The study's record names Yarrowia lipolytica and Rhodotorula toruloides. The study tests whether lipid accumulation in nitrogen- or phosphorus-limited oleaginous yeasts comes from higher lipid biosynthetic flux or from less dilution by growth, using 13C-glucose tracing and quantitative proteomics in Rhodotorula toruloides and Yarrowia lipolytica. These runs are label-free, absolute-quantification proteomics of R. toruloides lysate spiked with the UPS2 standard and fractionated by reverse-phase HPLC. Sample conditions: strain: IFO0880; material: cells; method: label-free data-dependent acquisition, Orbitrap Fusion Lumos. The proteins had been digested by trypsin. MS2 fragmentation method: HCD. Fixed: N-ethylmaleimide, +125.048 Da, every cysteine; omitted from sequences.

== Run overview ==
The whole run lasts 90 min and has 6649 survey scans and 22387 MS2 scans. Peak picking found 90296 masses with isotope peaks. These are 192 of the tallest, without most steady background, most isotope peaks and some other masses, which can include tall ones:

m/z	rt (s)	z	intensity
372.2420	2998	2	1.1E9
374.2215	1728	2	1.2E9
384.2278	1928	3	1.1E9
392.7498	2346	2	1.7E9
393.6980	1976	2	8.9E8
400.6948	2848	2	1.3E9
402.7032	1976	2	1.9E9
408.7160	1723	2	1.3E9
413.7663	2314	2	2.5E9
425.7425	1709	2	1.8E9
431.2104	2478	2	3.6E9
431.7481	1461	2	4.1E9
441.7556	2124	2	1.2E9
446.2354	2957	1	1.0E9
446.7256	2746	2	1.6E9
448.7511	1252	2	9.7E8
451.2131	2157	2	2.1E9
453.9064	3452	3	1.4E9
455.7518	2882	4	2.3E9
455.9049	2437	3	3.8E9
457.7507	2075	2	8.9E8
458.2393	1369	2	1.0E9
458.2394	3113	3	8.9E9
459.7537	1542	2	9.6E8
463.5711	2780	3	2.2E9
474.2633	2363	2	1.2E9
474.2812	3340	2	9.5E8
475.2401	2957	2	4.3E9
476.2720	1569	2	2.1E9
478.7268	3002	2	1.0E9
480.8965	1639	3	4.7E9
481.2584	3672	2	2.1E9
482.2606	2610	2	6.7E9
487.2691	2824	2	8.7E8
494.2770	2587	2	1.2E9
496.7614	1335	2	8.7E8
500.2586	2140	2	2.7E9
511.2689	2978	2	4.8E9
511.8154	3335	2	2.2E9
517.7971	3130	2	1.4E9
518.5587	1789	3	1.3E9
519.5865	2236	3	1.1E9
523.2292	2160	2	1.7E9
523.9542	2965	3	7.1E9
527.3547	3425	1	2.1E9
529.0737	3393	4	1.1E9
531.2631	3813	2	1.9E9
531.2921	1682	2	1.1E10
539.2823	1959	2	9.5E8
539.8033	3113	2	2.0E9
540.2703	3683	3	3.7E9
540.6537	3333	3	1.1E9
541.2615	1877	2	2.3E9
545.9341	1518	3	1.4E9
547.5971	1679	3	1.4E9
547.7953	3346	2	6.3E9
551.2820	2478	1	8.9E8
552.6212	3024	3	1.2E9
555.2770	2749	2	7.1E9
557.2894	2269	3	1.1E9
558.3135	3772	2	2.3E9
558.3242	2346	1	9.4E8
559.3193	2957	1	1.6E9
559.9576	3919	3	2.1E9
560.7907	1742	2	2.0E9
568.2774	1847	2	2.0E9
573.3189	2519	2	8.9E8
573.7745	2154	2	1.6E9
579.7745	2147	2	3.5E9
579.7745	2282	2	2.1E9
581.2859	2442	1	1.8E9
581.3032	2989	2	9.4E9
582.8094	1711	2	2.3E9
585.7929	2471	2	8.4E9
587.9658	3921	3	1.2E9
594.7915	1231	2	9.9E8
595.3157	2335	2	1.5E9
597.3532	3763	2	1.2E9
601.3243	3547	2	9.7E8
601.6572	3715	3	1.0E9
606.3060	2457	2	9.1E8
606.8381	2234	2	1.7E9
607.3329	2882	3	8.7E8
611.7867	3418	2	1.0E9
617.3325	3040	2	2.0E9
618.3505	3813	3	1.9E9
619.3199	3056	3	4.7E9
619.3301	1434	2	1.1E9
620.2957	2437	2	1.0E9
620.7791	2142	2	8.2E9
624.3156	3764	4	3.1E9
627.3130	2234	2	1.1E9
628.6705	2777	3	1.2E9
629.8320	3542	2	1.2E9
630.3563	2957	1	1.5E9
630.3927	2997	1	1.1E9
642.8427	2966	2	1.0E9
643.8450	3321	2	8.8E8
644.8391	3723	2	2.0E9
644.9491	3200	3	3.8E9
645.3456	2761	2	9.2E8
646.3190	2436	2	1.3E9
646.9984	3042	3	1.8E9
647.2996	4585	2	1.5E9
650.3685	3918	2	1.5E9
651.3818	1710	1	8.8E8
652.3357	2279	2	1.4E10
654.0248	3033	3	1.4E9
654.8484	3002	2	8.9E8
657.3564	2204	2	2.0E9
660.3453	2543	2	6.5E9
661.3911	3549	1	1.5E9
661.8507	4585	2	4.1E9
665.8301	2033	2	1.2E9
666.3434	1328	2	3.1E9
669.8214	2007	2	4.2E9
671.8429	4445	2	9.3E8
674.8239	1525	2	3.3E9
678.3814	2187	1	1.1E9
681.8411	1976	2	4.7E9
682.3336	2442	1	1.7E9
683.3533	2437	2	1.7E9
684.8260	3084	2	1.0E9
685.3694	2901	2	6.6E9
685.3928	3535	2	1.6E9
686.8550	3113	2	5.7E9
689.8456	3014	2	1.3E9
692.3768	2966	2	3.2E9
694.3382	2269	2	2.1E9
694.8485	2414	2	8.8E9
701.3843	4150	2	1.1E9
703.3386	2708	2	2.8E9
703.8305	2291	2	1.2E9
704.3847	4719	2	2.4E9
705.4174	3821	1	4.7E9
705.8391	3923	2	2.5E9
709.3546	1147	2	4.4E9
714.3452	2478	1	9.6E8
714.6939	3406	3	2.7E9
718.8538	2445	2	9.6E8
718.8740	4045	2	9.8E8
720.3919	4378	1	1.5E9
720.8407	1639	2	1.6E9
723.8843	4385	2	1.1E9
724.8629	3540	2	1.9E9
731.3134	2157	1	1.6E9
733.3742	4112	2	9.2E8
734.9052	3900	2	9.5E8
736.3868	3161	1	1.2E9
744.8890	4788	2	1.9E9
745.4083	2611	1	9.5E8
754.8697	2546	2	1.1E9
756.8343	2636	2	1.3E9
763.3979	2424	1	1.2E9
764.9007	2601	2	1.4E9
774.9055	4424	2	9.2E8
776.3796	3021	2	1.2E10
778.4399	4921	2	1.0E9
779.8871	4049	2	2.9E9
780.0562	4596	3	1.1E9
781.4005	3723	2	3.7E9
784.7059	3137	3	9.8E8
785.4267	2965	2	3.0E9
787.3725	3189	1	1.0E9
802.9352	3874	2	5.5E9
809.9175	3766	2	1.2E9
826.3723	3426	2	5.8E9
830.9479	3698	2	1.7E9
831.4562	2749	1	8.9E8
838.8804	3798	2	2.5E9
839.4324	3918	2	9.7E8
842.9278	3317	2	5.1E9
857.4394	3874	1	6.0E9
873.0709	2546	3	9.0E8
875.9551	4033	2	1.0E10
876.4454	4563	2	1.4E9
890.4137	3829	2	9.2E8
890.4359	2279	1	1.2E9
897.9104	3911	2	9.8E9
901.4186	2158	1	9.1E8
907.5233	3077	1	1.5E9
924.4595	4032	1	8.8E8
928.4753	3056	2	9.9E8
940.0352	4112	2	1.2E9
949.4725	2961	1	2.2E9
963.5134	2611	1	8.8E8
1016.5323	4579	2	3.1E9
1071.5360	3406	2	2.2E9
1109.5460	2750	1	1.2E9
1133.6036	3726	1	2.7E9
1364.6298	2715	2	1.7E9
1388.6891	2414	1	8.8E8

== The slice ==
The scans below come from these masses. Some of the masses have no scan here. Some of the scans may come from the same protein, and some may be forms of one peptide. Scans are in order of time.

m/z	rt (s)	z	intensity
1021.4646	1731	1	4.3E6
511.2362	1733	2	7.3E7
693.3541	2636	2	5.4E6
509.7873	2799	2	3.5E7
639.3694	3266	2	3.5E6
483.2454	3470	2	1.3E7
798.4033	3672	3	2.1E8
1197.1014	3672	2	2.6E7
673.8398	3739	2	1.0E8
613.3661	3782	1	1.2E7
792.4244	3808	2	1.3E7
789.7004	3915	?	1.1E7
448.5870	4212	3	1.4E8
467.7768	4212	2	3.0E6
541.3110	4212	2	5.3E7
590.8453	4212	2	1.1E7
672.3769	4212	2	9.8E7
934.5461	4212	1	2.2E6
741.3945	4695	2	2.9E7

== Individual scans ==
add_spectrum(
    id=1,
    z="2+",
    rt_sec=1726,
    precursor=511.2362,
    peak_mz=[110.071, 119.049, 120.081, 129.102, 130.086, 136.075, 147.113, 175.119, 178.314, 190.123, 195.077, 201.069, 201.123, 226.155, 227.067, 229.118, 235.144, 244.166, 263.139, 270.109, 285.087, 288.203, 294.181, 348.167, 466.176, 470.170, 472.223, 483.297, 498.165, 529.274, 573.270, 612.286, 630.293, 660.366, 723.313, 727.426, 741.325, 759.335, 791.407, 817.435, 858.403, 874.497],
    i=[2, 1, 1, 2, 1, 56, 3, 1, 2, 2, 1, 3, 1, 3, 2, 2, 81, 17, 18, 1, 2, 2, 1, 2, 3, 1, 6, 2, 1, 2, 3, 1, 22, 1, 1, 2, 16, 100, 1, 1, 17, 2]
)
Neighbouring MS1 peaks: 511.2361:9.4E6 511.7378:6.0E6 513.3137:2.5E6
ID: YVEGTCPK (confident, 99%)
Ions assigned: 129.10 y1-H2O, 130.09 y1-NH3, 136.08 Imm-Y, 147.11 y1, 201.12 int. VE-CO, 226.16 y2-H2O, 229.12 int. VE, 235.14 a2, 244.17 y2, 263.14 b2, 472.22 y3, 573.27 y4, 612.29 y5-H2O, 630.29 y5, 741.33 y6-H2O, 759.34 y6, 858.40 y7

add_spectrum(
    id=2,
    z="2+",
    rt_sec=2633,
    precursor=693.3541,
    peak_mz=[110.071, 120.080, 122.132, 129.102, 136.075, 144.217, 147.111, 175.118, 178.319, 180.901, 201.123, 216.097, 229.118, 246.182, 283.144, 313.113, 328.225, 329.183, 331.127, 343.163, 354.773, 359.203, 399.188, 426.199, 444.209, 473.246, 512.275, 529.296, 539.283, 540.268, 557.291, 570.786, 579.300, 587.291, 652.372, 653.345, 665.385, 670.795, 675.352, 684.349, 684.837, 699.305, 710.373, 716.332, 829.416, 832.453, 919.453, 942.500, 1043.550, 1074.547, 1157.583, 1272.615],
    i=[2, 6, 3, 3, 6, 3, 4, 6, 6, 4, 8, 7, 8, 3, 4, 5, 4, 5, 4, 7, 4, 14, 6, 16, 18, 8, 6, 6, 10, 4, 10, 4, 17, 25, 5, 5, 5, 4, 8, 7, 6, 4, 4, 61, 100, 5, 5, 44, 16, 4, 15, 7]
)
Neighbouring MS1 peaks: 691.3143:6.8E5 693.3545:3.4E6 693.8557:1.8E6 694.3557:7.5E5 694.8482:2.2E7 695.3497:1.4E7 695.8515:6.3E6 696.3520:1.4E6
ID: LDNTLLENNPSR (confident, 99%)
Ions assigned: 175.12 y1, 201.12 a2, 216.10 int. NT, 229.12 b2, 313.11 int. DNT-H2O, 328.23 int. TLL, 329.18 int. NTL, 331.13 int. DNT, 343.16 b3, 359.20 y3, 426.20 b4-H2O, 444.21 b4, 473.25 y4, 529.30 a5, 539.28 b5-H2O, 540.27 b5-NH3, 557.29 b5, 570.79 y10-NH3²⁺, 579.30 y10²⁺, 587.29 y5, 652.37 b6-H2O, 653.35 b6-NH3, 684.35 prec-H2O²⁺, 684.84 prec-NH3²⁺, 699.31 y6-NH3, 716.33 y6, 829.42 y7, 942.50 y8, 1043.55 y9, 1157.58 y10, 1272.62 y11

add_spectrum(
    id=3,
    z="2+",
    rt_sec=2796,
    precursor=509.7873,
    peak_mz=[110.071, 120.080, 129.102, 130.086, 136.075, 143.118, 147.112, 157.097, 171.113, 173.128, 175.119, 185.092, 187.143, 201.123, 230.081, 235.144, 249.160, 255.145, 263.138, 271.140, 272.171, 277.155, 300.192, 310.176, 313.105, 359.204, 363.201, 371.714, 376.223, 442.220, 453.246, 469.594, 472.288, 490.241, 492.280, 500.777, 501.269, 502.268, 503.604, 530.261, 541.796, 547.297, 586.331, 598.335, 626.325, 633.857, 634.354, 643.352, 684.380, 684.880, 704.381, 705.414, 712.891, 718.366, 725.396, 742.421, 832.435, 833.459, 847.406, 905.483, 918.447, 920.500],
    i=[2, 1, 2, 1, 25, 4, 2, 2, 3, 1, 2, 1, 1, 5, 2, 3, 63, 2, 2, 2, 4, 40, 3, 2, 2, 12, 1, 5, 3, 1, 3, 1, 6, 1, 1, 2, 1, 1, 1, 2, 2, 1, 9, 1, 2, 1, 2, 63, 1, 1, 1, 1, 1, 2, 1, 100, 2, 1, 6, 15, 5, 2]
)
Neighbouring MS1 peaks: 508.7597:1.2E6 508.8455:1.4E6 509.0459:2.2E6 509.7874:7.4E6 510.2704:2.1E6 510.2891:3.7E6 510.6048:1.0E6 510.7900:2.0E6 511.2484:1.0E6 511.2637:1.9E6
ID: LYVGNLSPR (confident, 99%)
Ions assigned: 129.10 int. VG-CO, 136.08 Imm-Y, 157.10 int. VG, 173.13 int. LS-CO, 175.12 y1, 185.09 int. SP, 201.12 int. LS, 235.14 int. YV-CO, 249.16 a2, 255.15 y2-NH3, 263.14 int. YV, 271.14 int. VGN, 272.17 y2, 277.16 b2, 359.20 y3, 363.20 y7-NH3²⁺, 371.71 y7²⁺, 376.22 b3, 453.25 y8²⁺, 472.29 y4, 500.78 prec-H2O²⁺, 501.27 prec-NH3²⁺, 530.26 b5-NH3, 586.33 y5, 626.33 y6-NH3, 643.35 y6, 725.40 y7-NH3, 742.42 y7, 905.48 y8

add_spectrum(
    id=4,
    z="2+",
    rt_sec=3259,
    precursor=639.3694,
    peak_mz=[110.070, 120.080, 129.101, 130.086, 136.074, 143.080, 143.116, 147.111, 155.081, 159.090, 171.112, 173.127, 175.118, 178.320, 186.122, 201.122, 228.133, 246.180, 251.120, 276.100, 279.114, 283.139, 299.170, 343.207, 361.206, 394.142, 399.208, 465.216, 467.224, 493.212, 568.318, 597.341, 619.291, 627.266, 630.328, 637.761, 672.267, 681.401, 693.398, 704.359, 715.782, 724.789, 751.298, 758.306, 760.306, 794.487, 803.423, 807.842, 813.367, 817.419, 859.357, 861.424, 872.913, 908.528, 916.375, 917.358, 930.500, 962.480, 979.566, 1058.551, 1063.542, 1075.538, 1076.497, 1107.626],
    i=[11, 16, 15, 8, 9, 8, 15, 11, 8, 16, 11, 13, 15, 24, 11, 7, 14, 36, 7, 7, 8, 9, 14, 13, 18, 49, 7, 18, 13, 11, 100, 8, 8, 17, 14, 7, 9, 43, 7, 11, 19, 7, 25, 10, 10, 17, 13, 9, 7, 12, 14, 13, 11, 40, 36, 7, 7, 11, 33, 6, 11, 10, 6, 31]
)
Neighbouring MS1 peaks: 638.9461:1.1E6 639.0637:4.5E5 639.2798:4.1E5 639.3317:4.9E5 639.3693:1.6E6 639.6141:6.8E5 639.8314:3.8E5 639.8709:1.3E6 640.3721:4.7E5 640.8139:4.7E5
ID: AVGAANLLPQPAR (confident, 99%)
Ions assigned: 143.12 a2, 171.11 b2, 175.12 y1, 228.13 b3, 299.17 b4, 343.21 y3, 467.22 b6-NH3, 568.32 y5, 597.34 b7, 681.40 y6, 693.40 b8-NH3, 794.49 y7, 908.53 y8, 979.57 y9, 1107.63 y11

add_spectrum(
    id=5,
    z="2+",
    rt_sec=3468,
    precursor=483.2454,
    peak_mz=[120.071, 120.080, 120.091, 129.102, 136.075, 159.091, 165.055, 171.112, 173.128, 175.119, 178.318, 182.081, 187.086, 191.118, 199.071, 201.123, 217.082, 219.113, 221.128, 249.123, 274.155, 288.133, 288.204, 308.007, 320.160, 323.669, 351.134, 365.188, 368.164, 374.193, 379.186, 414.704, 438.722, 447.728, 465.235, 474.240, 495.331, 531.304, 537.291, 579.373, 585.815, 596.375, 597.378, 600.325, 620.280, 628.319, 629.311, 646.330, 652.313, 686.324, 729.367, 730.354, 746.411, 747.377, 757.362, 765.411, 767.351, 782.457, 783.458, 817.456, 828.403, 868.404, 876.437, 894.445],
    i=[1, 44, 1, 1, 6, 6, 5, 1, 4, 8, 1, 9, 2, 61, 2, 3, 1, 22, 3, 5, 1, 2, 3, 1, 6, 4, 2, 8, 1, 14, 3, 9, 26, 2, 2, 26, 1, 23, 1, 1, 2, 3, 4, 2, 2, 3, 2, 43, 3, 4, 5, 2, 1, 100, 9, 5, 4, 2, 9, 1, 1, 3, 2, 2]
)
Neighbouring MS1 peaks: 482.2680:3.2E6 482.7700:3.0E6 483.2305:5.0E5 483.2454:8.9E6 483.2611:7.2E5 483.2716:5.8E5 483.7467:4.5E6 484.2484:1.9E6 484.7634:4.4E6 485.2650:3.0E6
ID: AFTDGWLR (confident, 99%)
Ions assigned: 120.08 Imm-F, 159.09 Imm-W, 175.12 y1, 191.12 a2, 199.07 int. TD-H2O, 217.08 int. TD, 219.11 b2, 221.13 int. FT-CO, 249.12 int. FT, 288.20 y2, 320.16 b3, 323.67 y5²⁺, 365.19 y6-H2O²⁺, 374.19 y6²⁺, 438.72 y7-H2O²⁺, 447.73 y7²⁺, 474.24 prec-H2O²⁺, 531.30 y4, 628.32 y5-H2O, 646.33 y5, 729.37 y6-H2O, 730.35 y6-NH3, 747.38 y6, 876.44 y7-H2O, 894.45 y7

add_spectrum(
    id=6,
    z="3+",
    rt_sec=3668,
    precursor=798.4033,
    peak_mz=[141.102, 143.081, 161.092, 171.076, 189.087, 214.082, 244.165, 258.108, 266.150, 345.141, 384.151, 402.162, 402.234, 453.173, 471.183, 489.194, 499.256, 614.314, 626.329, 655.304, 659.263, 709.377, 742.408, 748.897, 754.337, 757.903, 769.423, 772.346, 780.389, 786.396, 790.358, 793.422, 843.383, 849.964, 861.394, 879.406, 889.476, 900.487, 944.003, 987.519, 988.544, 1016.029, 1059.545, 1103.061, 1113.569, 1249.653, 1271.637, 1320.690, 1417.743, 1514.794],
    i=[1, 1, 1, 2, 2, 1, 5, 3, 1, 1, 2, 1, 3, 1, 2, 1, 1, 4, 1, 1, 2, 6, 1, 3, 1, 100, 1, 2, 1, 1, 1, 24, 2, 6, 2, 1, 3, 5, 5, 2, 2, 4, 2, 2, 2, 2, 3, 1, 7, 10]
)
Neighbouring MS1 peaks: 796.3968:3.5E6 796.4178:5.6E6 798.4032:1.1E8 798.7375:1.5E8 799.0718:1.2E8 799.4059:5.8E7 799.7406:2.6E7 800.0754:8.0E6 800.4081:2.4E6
ID: STSSGSSTLAPPAGGFVFKPDSAPK (confident, 99%)
Ions assigned: 161.09 a2, 171.08 b2-H2O, 189.09 b2, 244.17 y2, 258.11 b3-H2O, 266.15 int. APP, 345.14 b4-H2O, 402.16 b5-H2O, 402.23 y4, 489.19 b6-H2O, 614.31 y6, 709.38 y14²⁺, 742.41 y7, 748.90 y15-H2O²⁺, 757.90 y15²⁺, 790.36 b9-H2O, 793.42 y16²⁺, 849.96 y17²⁺, 861.39 b10-H2O, 879.41 b10, 889.48 y8, 900.49 y18²⁺, 944.00 y19²⁺, 987.52 y20²⁺, 988.54 y9, 1016.03 y21²⁺, 1059.55 y22²⁺, 1103.06 y23²⁺, 1249.65 y12, 1320.69 y13, 1417.74 y14, 1514.79 y15

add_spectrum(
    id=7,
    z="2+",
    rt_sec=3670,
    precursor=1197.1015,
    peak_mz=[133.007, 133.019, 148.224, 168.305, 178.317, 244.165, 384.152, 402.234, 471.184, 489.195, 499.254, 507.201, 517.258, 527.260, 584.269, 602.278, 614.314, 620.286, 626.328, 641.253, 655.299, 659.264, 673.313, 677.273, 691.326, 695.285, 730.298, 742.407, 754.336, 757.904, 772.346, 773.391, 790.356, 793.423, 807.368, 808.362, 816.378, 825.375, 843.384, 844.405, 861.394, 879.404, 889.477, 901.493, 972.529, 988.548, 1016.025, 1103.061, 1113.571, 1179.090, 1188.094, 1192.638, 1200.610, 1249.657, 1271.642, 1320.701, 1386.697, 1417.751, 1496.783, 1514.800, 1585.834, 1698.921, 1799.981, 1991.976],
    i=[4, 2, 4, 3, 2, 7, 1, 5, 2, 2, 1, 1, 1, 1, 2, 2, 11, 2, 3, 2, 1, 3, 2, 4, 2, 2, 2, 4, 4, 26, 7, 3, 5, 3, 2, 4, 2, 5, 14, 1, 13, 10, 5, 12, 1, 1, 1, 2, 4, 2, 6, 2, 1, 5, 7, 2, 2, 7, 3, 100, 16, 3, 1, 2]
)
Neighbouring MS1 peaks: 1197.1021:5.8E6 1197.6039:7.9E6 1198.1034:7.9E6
Same neutral mass as scan 6, at another charge and at about the same time. Recurring here: that scan's y12, y13, y14, y15, y15²⁺, y16²⁺, y21²⁺ and y23²⁺.
ID: STSSGSSTLAPPAGGFVFKPDSAPK (confident, 99%)
Ions assigned: 244.17 y2, 402.23 y4, 489.20 b6-H2O, 499.25 y5-H2O, 507.20 b6, 517.26 y5, 527.26 int. PPAGGF, 614.31 y6, 677.27 b8-H2O, 695.29 b8, 742.41 y7, 757.90 y15²⁺, 790.36 b9-H2O, 793.42 y16²⁺, 808.36 b9, 861.39 b10-H2O, 879.40 b10, 889.48 y8, 988.55 y9, 1016.03 y21²⁺, 1103.06 y23²⁺, 1188.09 prec-H2O²⁺, 1192.64 y11, 1249.66 y12, 1320.70 y13, 1417.75 y14, 1496.78 y15-H2O, 1514.80 y15, 1585.83 y16, 1698.92 y17, 1799.98 y18, 1991.98 b21

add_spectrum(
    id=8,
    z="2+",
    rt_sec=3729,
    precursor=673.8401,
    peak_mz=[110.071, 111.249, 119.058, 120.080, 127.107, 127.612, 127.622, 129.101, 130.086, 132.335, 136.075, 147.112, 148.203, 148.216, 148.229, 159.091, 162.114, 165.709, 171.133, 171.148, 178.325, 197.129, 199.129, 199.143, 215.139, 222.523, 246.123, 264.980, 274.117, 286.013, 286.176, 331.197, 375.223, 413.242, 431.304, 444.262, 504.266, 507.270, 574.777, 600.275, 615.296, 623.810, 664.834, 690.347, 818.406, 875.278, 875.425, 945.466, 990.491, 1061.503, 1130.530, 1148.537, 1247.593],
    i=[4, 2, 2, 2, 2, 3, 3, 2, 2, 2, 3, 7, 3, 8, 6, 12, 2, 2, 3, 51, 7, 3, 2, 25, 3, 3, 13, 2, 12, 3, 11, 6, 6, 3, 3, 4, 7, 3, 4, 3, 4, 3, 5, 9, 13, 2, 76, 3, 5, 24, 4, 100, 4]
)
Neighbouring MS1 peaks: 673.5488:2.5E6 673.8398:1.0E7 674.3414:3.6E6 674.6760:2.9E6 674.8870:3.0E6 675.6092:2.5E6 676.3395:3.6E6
ID: VVSWGGAWEVEK (confident, 99%)
Ions assigned: 129.10 y1-H2O, 130.09 y1-NH3, 147.11 y1, 159.09 Imm-W, 171.15 a2, 199.14 b2, 246.12 int. SW-CO, 274.12 int. SW, 286.18 b3, 375.22 y3, 504.27 y4, 574.78 y10²⁺, 615.30 y11-H2O²⁺, 664.83 prec-H2O²⁺, 690.35 y5, 818.41 y7, 875.43 y8, 1061.50 y9, 1130.53 y10-H2O, 1148.54 y10, 1247.59 y11

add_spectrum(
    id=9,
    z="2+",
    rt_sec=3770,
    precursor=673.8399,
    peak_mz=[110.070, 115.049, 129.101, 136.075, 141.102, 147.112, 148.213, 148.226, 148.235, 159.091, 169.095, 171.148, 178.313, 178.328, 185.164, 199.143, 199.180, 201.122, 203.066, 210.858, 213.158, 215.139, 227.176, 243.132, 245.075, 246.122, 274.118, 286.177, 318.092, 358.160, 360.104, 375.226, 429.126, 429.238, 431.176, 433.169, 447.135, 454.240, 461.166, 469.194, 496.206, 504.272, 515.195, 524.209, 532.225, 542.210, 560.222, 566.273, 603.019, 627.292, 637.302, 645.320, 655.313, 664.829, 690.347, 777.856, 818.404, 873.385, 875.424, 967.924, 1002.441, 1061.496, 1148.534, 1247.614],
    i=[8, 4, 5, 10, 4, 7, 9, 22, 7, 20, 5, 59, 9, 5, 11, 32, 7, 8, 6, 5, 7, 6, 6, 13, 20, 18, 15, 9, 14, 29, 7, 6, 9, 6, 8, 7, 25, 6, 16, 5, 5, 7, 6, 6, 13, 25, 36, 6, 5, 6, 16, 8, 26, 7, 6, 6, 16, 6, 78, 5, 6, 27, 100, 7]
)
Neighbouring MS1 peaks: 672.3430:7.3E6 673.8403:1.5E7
The same precursor as scan 8. Shared peaks include scan 8's y3, y4, y5, y7, y8, y9, y10 and y11.
ID: VVSWGGAWEVEK (confident, 99%)
Ions assigned: 115.05 int. GG, 129.10 y1-H2O, 147.11 y1, 159.09 Imm-W, 171.15 a2, 199.14 b2, 246.12 int. SW-CO, 274.12 int. SW, 286.18 b3, 358.16 int. EVE, 375.23 y3, 454.24 b4-H2O, 504.27 y4, 664.83 prec-H2O²⁺, 690.35 y5, 818.40 y7, 875.42 y8, 1061.50 y9, 1148.53 y10, 1247.61 y11

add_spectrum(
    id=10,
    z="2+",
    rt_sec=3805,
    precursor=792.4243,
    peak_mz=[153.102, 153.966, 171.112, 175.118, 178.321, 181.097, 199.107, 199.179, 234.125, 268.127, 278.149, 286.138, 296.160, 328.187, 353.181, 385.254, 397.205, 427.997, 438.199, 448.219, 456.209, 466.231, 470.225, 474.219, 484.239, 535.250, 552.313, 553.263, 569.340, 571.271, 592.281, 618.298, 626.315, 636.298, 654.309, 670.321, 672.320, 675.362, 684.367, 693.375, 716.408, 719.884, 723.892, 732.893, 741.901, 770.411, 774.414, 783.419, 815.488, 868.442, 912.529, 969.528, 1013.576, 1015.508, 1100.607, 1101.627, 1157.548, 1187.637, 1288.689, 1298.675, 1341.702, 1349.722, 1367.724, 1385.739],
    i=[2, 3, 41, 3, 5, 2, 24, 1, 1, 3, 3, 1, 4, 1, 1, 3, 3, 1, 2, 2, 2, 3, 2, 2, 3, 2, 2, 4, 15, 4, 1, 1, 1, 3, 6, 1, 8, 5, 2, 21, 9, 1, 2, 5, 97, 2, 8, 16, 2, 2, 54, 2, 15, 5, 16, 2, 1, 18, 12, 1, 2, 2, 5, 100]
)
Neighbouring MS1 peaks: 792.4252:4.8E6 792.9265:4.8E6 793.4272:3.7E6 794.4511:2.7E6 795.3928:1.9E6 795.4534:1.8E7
ID: TPPTSSTPVFPSPLR (confident, 99%)
Ions assigned: 171.11 a2, 175.12 y1, 181.10 b2-H2O, 199.11 b2, 268.13 int. PTS-H2O, 278.15 b3-H2O, 286.14 int. PTS, 296.16 b3, 385.25 y3, 397.21 b4, 466.23 b5-H2O, 470.23 int. PPTSS, 474.22 int. PTSST, 484.24 b5, 552.31 y5-NH3, 553.26 b6-H2O, 569.34 y5, 571.27 b6, 654.31 b7-H2O, 672.32 b7, 684.37 y13-H2O²⁺, 693.38 y13²⁺, 716.41 y6, 732.89 y14-H2O²⁺, 741.90 y14²⁺, 783.42 prec-H2O²⁺, 868.44 b9, 912.53 y8, 1013.58 y9, 1015.51 b10, 1100.61 y10, 1187.64 y11, 1288.69 y12, 1367.72 y13-H2O, 1385.74 y13

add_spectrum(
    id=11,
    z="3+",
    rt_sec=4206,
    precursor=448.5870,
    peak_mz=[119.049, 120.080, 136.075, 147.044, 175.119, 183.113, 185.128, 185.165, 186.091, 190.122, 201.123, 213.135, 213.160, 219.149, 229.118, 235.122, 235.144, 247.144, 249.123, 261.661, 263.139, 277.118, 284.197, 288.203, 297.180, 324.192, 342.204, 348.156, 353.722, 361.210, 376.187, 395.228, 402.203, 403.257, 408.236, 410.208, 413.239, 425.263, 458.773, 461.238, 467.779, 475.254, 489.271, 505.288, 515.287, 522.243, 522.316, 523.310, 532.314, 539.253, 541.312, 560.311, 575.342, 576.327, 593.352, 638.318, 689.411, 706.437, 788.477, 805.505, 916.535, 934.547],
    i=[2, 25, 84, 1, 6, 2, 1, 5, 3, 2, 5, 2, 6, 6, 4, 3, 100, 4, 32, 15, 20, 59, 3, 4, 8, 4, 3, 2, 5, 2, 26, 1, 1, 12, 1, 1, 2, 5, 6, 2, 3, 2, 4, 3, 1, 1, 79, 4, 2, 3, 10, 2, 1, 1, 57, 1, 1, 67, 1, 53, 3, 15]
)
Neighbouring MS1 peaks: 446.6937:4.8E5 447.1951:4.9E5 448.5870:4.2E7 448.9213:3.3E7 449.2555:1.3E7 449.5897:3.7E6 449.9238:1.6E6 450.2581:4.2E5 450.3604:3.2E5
ID: YVFEVLAPHLR (confident, 99%)
Ions assigned: 120.08 Imm-F, 136.08 Imm-Y, 175.12 y1, 185.13 int. LA, 185.17 int. VL-CO, 201.12 int. EV-CO, 213.14 y3²⁺, 213.16 int. VL, 219.15 int. VF-CO, 229.12 int. EV, 235.14 a2, 247.14 int. VF, 249.12 int. FE-CO, 261.66 y4²⁺, 263.14 b2, 277.12 int. FE, 284.20 int. VLA, 288.20 y2, 297.18 y5²⁺, 324.19 int. EVL-H2O, 342.20 int. EVL, 353.72 y6²⁺, 361.21 y9³⁺, 376.19 int. VFE, 403.26 y7²⁺, 408.24 y3-NH3, 410.21 b3, 413.24 int. EVLA, 425.26 y3, 458.77 y8-H2O²⁺, 467.78 y8²⁺, 475.25 int. VFEV, 489.27 int. FEVL, 505.29 y4-NH3, 522.32 y4, 539.25 b4, 541.31 y9²⁺, 576.33 y5-NH3, 593.35 y5, 638.32 b5, 689.41 y6-NH3, 706.44 y6, 788.48 y7-NH3, 805.51 y7, 916.54 y8-H2O, 934.55 y8

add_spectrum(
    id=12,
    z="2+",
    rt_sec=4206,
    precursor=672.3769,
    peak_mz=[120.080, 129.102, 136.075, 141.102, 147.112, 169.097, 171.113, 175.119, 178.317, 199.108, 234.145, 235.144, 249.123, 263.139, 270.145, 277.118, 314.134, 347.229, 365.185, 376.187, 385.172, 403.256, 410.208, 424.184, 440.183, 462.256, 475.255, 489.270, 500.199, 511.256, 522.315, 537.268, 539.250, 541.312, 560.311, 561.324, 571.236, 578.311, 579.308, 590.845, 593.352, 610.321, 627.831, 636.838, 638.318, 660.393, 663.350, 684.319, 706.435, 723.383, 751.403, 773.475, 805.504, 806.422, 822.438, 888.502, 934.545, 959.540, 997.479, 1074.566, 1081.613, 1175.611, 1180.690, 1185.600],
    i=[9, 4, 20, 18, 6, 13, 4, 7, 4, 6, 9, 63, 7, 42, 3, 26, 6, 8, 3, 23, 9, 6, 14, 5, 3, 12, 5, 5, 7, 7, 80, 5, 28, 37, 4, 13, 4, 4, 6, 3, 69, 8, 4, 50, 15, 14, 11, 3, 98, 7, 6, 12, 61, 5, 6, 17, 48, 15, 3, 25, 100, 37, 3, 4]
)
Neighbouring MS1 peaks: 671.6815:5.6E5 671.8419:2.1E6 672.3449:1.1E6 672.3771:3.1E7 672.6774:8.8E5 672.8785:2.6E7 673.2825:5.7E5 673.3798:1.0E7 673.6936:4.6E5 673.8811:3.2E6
The same neutral mass as scan 11, in a different charge state and at about the same time. Recurring here: that scan's y1, y4, y5, y6, y7, y7²⁺, y8 and y9²⁺.
ID: YVFEVLAPHLR (confident, 99%)
Ions assigned: 120.08 Imm-F, 136.08 Imm-Y, 141.10 int. AP-CO, 169.10 int. AP, 175.12 y1, 235.14 a2, 249.12 int. FE-CO, 263.14 b2, 277.12 int. FE, 376.19 int. VFE, 403.26 y7²⁺, 410.21 b3, 475.26 int. VFEV, 489.27 int. FEVL, 511.26 a4, 522.32 y4, 539.25 b4, 541.31 y9²⁺, 590.85 y10²⁺, 593.35 y5, 610.32 a5, 638.32 b5, 706.44 y6, 751.40 b6, 805.50 y7, 822.44 b7, 934.55 y8, 1081.61 y9, 1180.69 y10

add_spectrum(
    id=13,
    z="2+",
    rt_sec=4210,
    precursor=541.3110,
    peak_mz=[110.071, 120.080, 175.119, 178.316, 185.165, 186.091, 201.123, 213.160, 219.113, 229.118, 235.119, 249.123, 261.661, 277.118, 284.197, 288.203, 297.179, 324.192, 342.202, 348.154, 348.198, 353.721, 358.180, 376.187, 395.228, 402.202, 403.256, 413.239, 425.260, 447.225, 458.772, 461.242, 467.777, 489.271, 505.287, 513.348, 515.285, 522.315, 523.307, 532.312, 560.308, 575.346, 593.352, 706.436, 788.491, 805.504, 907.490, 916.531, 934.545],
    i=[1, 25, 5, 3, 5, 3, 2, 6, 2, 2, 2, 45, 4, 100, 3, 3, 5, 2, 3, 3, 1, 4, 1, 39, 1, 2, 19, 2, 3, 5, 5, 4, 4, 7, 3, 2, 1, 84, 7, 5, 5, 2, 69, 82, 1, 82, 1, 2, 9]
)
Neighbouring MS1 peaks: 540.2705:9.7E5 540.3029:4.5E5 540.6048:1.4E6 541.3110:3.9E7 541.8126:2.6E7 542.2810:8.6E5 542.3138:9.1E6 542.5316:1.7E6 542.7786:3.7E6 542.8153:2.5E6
Compared with scan 11, the neutral mass is about 262.13 Da lighter. The two peak together, so the shorter may have broken off the longer in the ion source. The peaks in common include that scan's y5, y5²⁺, y6, y6²⁺, y7, y7²⁺, y8 and y8²⁺. Shifted by that mass: that scan's b4 to 277.12 (b2 here), b5 to 376.19 (b3 here).
ID: FEVLAPHLR (confident, 99%)
Ions assigned: 110.07 Imm-H, 120.08 Imm-F, 175.12 y1, 185.17 int. VL-CO, 201.12 int. EV-CO, 213.16 int. VL, 229.12 int. EV, 235.12 int. PH, 249.12 a2, 261.66 y4²⁺, 277.12 b2, 284.20 int. VLA, 288.20 y2, 297.18 y5²⁺, 324.19 int. EVL-H2O, 342.20 int. EVL, 353.72 y6²⁺, 358.18 b3-H2O, 376.19 b3, 403.26 y7²⁺, 413.24 int. EVLA, 425.26 y3, 458.77 y8-H2O²⁺, 467.78 y8²⁺, 489.27 b4, 505.29 y4-NH3, 522.32 y4, 532.31 a5, 560.31 b5, 593.35 y5, 706.44 y6, 805.50 y7, 916.53 y8-H2O, 934.55 y8

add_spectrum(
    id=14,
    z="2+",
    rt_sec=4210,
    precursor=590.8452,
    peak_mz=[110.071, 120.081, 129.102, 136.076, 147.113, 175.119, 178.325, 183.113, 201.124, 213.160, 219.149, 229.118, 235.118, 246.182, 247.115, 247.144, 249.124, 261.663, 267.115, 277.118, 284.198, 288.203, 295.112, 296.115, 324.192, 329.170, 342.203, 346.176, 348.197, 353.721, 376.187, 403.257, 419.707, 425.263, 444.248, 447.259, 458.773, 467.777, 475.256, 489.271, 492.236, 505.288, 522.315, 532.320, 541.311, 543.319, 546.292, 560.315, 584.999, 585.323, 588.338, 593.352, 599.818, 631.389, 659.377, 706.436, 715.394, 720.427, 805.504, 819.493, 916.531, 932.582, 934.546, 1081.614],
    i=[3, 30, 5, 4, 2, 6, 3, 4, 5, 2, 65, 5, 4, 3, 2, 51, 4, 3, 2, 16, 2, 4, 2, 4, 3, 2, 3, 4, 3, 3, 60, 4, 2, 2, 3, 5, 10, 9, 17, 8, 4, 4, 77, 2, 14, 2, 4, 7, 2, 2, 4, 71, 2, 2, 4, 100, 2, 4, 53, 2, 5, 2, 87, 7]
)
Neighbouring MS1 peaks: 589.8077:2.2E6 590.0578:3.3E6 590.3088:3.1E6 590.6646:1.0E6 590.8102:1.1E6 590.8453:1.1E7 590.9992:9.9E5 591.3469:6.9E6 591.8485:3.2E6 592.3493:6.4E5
Compared with scan 13, the neutral mass is about 99.07 Da heavier. The two peak together, so the shorter may have broken off the longer in the ion source. Shared peaks include scan 13's y4, y5, y6, y6²⁺, y7, y7²⁺, y8 and y8²⁺. Shifted by that mass: scan 13's b2 to 376.19 (b3 here), b3 to 475.26 (b4 here), b4 to 588.34 (b5 here), b5 to 659.38 (b6 here).
ID: VFEVLAPHLR (confident, 99%)
Ions assigned: 110.07 Imm-H, 120.08 Imm-F, 175.12 y1, 201.12 int. EV-CO, 213.16 int. VL, 219.15 a2, 229.12 int. EV, 235.12 int. PH, 247.14 b2, 249.12 int. FE-CO, 277.12 int. FE, 284.20 int. VLA, 288.20 y2, 324.19 int. EVL-H2O, 342.20 int. EVL, 353.72 y6²⁺, 376.19 b3, 403.26 y7²⁺, 425.26 y3, 447.26 a4, 458.77 y8-H2O²⁺, 467.78 y8²⁺, 475.26 b4, 489.27 int. FEVL, 505.29 y4-NH3, 522.32 y4, 541.31 y9²⁺, 588.34 b5, 593.35 y5, 659.38 b6, 706.44 y6, 805.50 y7, 916.53 y8-H2O, 934.55 y8, 1081.61 y9

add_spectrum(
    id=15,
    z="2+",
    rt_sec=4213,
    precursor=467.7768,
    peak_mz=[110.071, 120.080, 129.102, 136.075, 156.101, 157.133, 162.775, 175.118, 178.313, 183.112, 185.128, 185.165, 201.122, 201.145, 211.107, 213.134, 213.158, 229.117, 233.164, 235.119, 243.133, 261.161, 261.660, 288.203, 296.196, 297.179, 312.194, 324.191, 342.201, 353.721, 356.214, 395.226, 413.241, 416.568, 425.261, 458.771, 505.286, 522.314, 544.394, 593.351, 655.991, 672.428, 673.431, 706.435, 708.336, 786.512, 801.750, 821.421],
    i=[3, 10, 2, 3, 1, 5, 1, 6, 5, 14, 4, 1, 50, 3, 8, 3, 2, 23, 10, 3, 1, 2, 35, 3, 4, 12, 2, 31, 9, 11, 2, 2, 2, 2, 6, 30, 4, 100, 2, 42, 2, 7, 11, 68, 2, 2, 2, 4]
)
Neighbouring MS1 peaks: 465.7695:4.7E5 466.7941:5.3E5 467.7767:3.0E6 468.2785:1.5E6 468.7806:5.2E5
Relative to scan 13, this peptide measures about 147.07 Da lighter. The two peak together, so the shorter may have broken off the longer in the ion source. Recurring here: scan 13's y2, y3, y4, y4²⁺, y5, y5²⁺, y6 and y6²⁺. Moved by the same mass: scan 13's b3 to 229.12 (b2 here), b4 to 342.20 (b3 here), b5 to 413.24 (b4 here).
ID: EVLAPHLR (confident, 99%)
Ions assigned: 110.07 Imm-H, 157.13 int. LA-CO, 175.12 y1, 185.13 int. LA, 185.17 int. VL-CO, 201.12 a2, 211.11 b2-H2O, 213.16 int. VL, 229.12 b2, 235.12 int. PH, 261.66 y4²⁺, 288.20 y2, 297.18 y5²⁺, 324.19 b3-H2O, 342.20 b3, 353.72 y6²⁺, 395.23 b4-H2O, 413.24 b4, 425.26 y3, 458.77 prec-H2O²⁺, 505.29 y4-NH3, 522.31 y4, 593.35 y5, 706.44 y6

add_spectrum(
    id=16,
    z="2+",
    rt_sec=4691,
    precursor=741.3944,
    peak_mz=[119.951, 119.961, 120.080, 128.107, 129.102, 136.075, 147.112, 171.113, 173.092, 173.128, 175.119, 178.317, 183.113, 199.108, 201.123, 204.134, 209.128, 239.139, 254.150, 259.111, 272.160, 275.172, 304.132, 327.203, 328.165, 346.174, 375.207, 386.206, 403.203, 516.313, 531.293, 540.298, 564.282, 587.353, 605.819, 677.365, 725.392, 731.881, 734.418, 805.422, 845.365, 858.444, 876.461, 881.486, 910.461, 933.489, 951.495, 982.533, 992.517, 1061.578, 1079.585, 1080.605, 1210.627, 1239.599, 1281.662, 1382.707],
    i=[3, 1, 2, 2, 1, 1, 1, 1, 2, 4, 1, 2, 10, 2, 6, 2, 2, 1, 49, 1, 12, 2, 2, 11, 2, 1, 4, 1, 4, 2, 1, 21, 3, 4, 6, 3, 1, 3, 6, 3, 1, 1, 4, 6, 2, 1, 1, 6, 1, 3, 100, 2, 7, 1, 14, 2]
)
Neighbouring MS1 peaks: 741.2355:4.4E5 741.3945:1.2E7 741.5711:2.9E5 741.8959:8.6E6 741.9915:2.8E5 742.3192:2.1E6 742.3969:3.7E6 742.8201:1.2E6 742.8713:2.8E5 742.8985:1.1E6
ID: VTAMPTFFAIQAGK (confident, 99%)
Ions assigned: 120.08 Imm-F, 129.10 y1-H2O, 147.11 y1, 171.11 int. PT-CO, 173.09 int. TA, 173.13 a2, 183.11 b2-H2O, 199.11 int. PT, 201.12 b2, 204.13 y2, 254.15 b3-H2O, 272.16 b3, 275.17 y3, 304.13 int. TAM, 328.17 int. PTF-H2O, 346.17 int. PTF, 375.21 a4, 386.21 y4-NH3, 403.20 b4, 516.31 y5, 531.29 y10-H2O²⁺, 540.30 y10²⁺, 564.28 int. PTFFA, 587.35 y6, 605.82 y11²⁺, 677.37 int. PTFFAI, 734.42 y7, 881.49 y8, 982.53 y9, 1061.58 y10-H2O, 1079.59 y10, 1210.63 y11, 1281.66 y12, 1382.71 y13

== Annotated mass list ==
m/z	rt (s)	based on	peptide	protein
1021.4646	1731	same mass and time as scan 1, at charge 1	YVEGTCPK	methionine--tRNA ligase (A0A0K3CBL9)
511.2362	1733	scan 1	YVEGTCPK	methionine--tRNA ligase (A0A0K3CBL9)
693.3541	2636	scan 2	LDNTLLENNPSR	methionine--tRNA ligase (A0A0K3CBL9)
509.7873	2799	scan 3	LYVGNLSPR	BY PROTMAP: gi|472581238|gb|EMS18982.1| polyadenylate-binding protein [Rhodosporidium toruloides NP11] gi|647399965|emb|CDR44981.1| RHTO0S10e03862g1_1 [Rhodosporidium toruloides] (A0A0K3CFW4)
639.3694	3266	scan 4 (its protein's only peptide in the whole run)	AVGAANLLPQPAR	Protein BFR2 (A0A0K3CCM1) (rests on one peptide)
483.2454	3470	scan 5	AFTDGWLR	methionine--tRNA ligase (A0A0K3CBL9)
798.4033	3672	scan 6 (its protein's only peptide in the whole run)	STSSGSSTLAPPAGGFVFKPDSAPK	BY PROTMAP: gi|472582241|gb|EMS19937.1| RanBP1 domain containing protein [Rhodosporidium toruloides NP11] gi|647399656|emb|CDR44554.1| RHTO0S09e06150g1_1 [Rhodosporidium toruloides] (A0A0K3CLA5) (rests on one peptide)
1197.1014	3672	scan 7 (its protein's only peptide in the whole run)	STSSGSSTLAPPAGGFVFKPDSAPK	BY PROTMAP: gi|472582241|gb|EMS19937.1| RanBP1 domain containing protein [Rhodosporidium toruloides NP11] gi|647399656|emb|CDR44554.1| RHTO0S09e06150g1_1 [Rhodosporidium toruloides] (A0A0K3CLA5) (rests on one peptide)
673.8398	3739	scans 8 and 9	VVSWGGAWEVEK	Phosphatase PHOSPHO-type (A0A2T0AEN9)
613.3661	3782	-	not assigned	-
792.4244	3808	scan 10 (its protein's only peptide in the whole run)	TPPTSSTPVFPSPLR	Proteophosphoglycan ppg4 (A0A0K3C508) (rests on one peptide)
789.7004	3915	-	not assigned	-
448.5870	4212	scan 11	YVFEVLAPHLR	Phosphatase PHOSPHO-type (A0A2T0AEN9)
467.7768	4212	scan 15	EVLAPHLR	Phosphatase PHOSPHO-type (A0A2T0AEN9)
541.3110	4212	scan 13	FEVLAPHLR	Phosphatase PHOSPHO-type (A0A2T0AEN9)
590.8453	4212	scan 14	VFEVLAPHLR	Phosphatase PHOSPHO-type (A0A2T0AEN9)
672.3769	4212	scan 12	YVFEVLAPHLR	Phosphatase PHOSPHO-type (A0A2T0AEN9)
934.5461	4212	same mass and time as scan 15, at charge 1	EVLAPHLR	Phosphatase PHOSPHO-type (A0A2T0AEN9)
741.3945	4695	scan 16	VTAMPTFFAIQAGK	BY PROTMAP: gi|472584032|gb|EMS21648.1| thioredoxin h [Rhodosporidium toruloides NP11] gi|647400327|emb|CDR45709.1| RHTO0S11e03532g1_1 [Rhodosporidium toruloides] (A0A0K3CF59)

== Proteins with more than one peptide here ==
- Scans 1, 2 and 5: 3 peptides of methionine--tRNA ligase (FGENESH: predicted gene_3.344, A0A0K3CBL9). These scans cover residues 177-184, 258-265 and 521-532 of its 710 residues.
- Scans 8, 9, 11, 12, 13, 14 and 15: 5 peptides of Phosphatase PHOSPHO-type (AAT19DRAFT_13492, A0A2T0AEN9). These scans cover residues 26-36 and 233-244 of its 250 residues.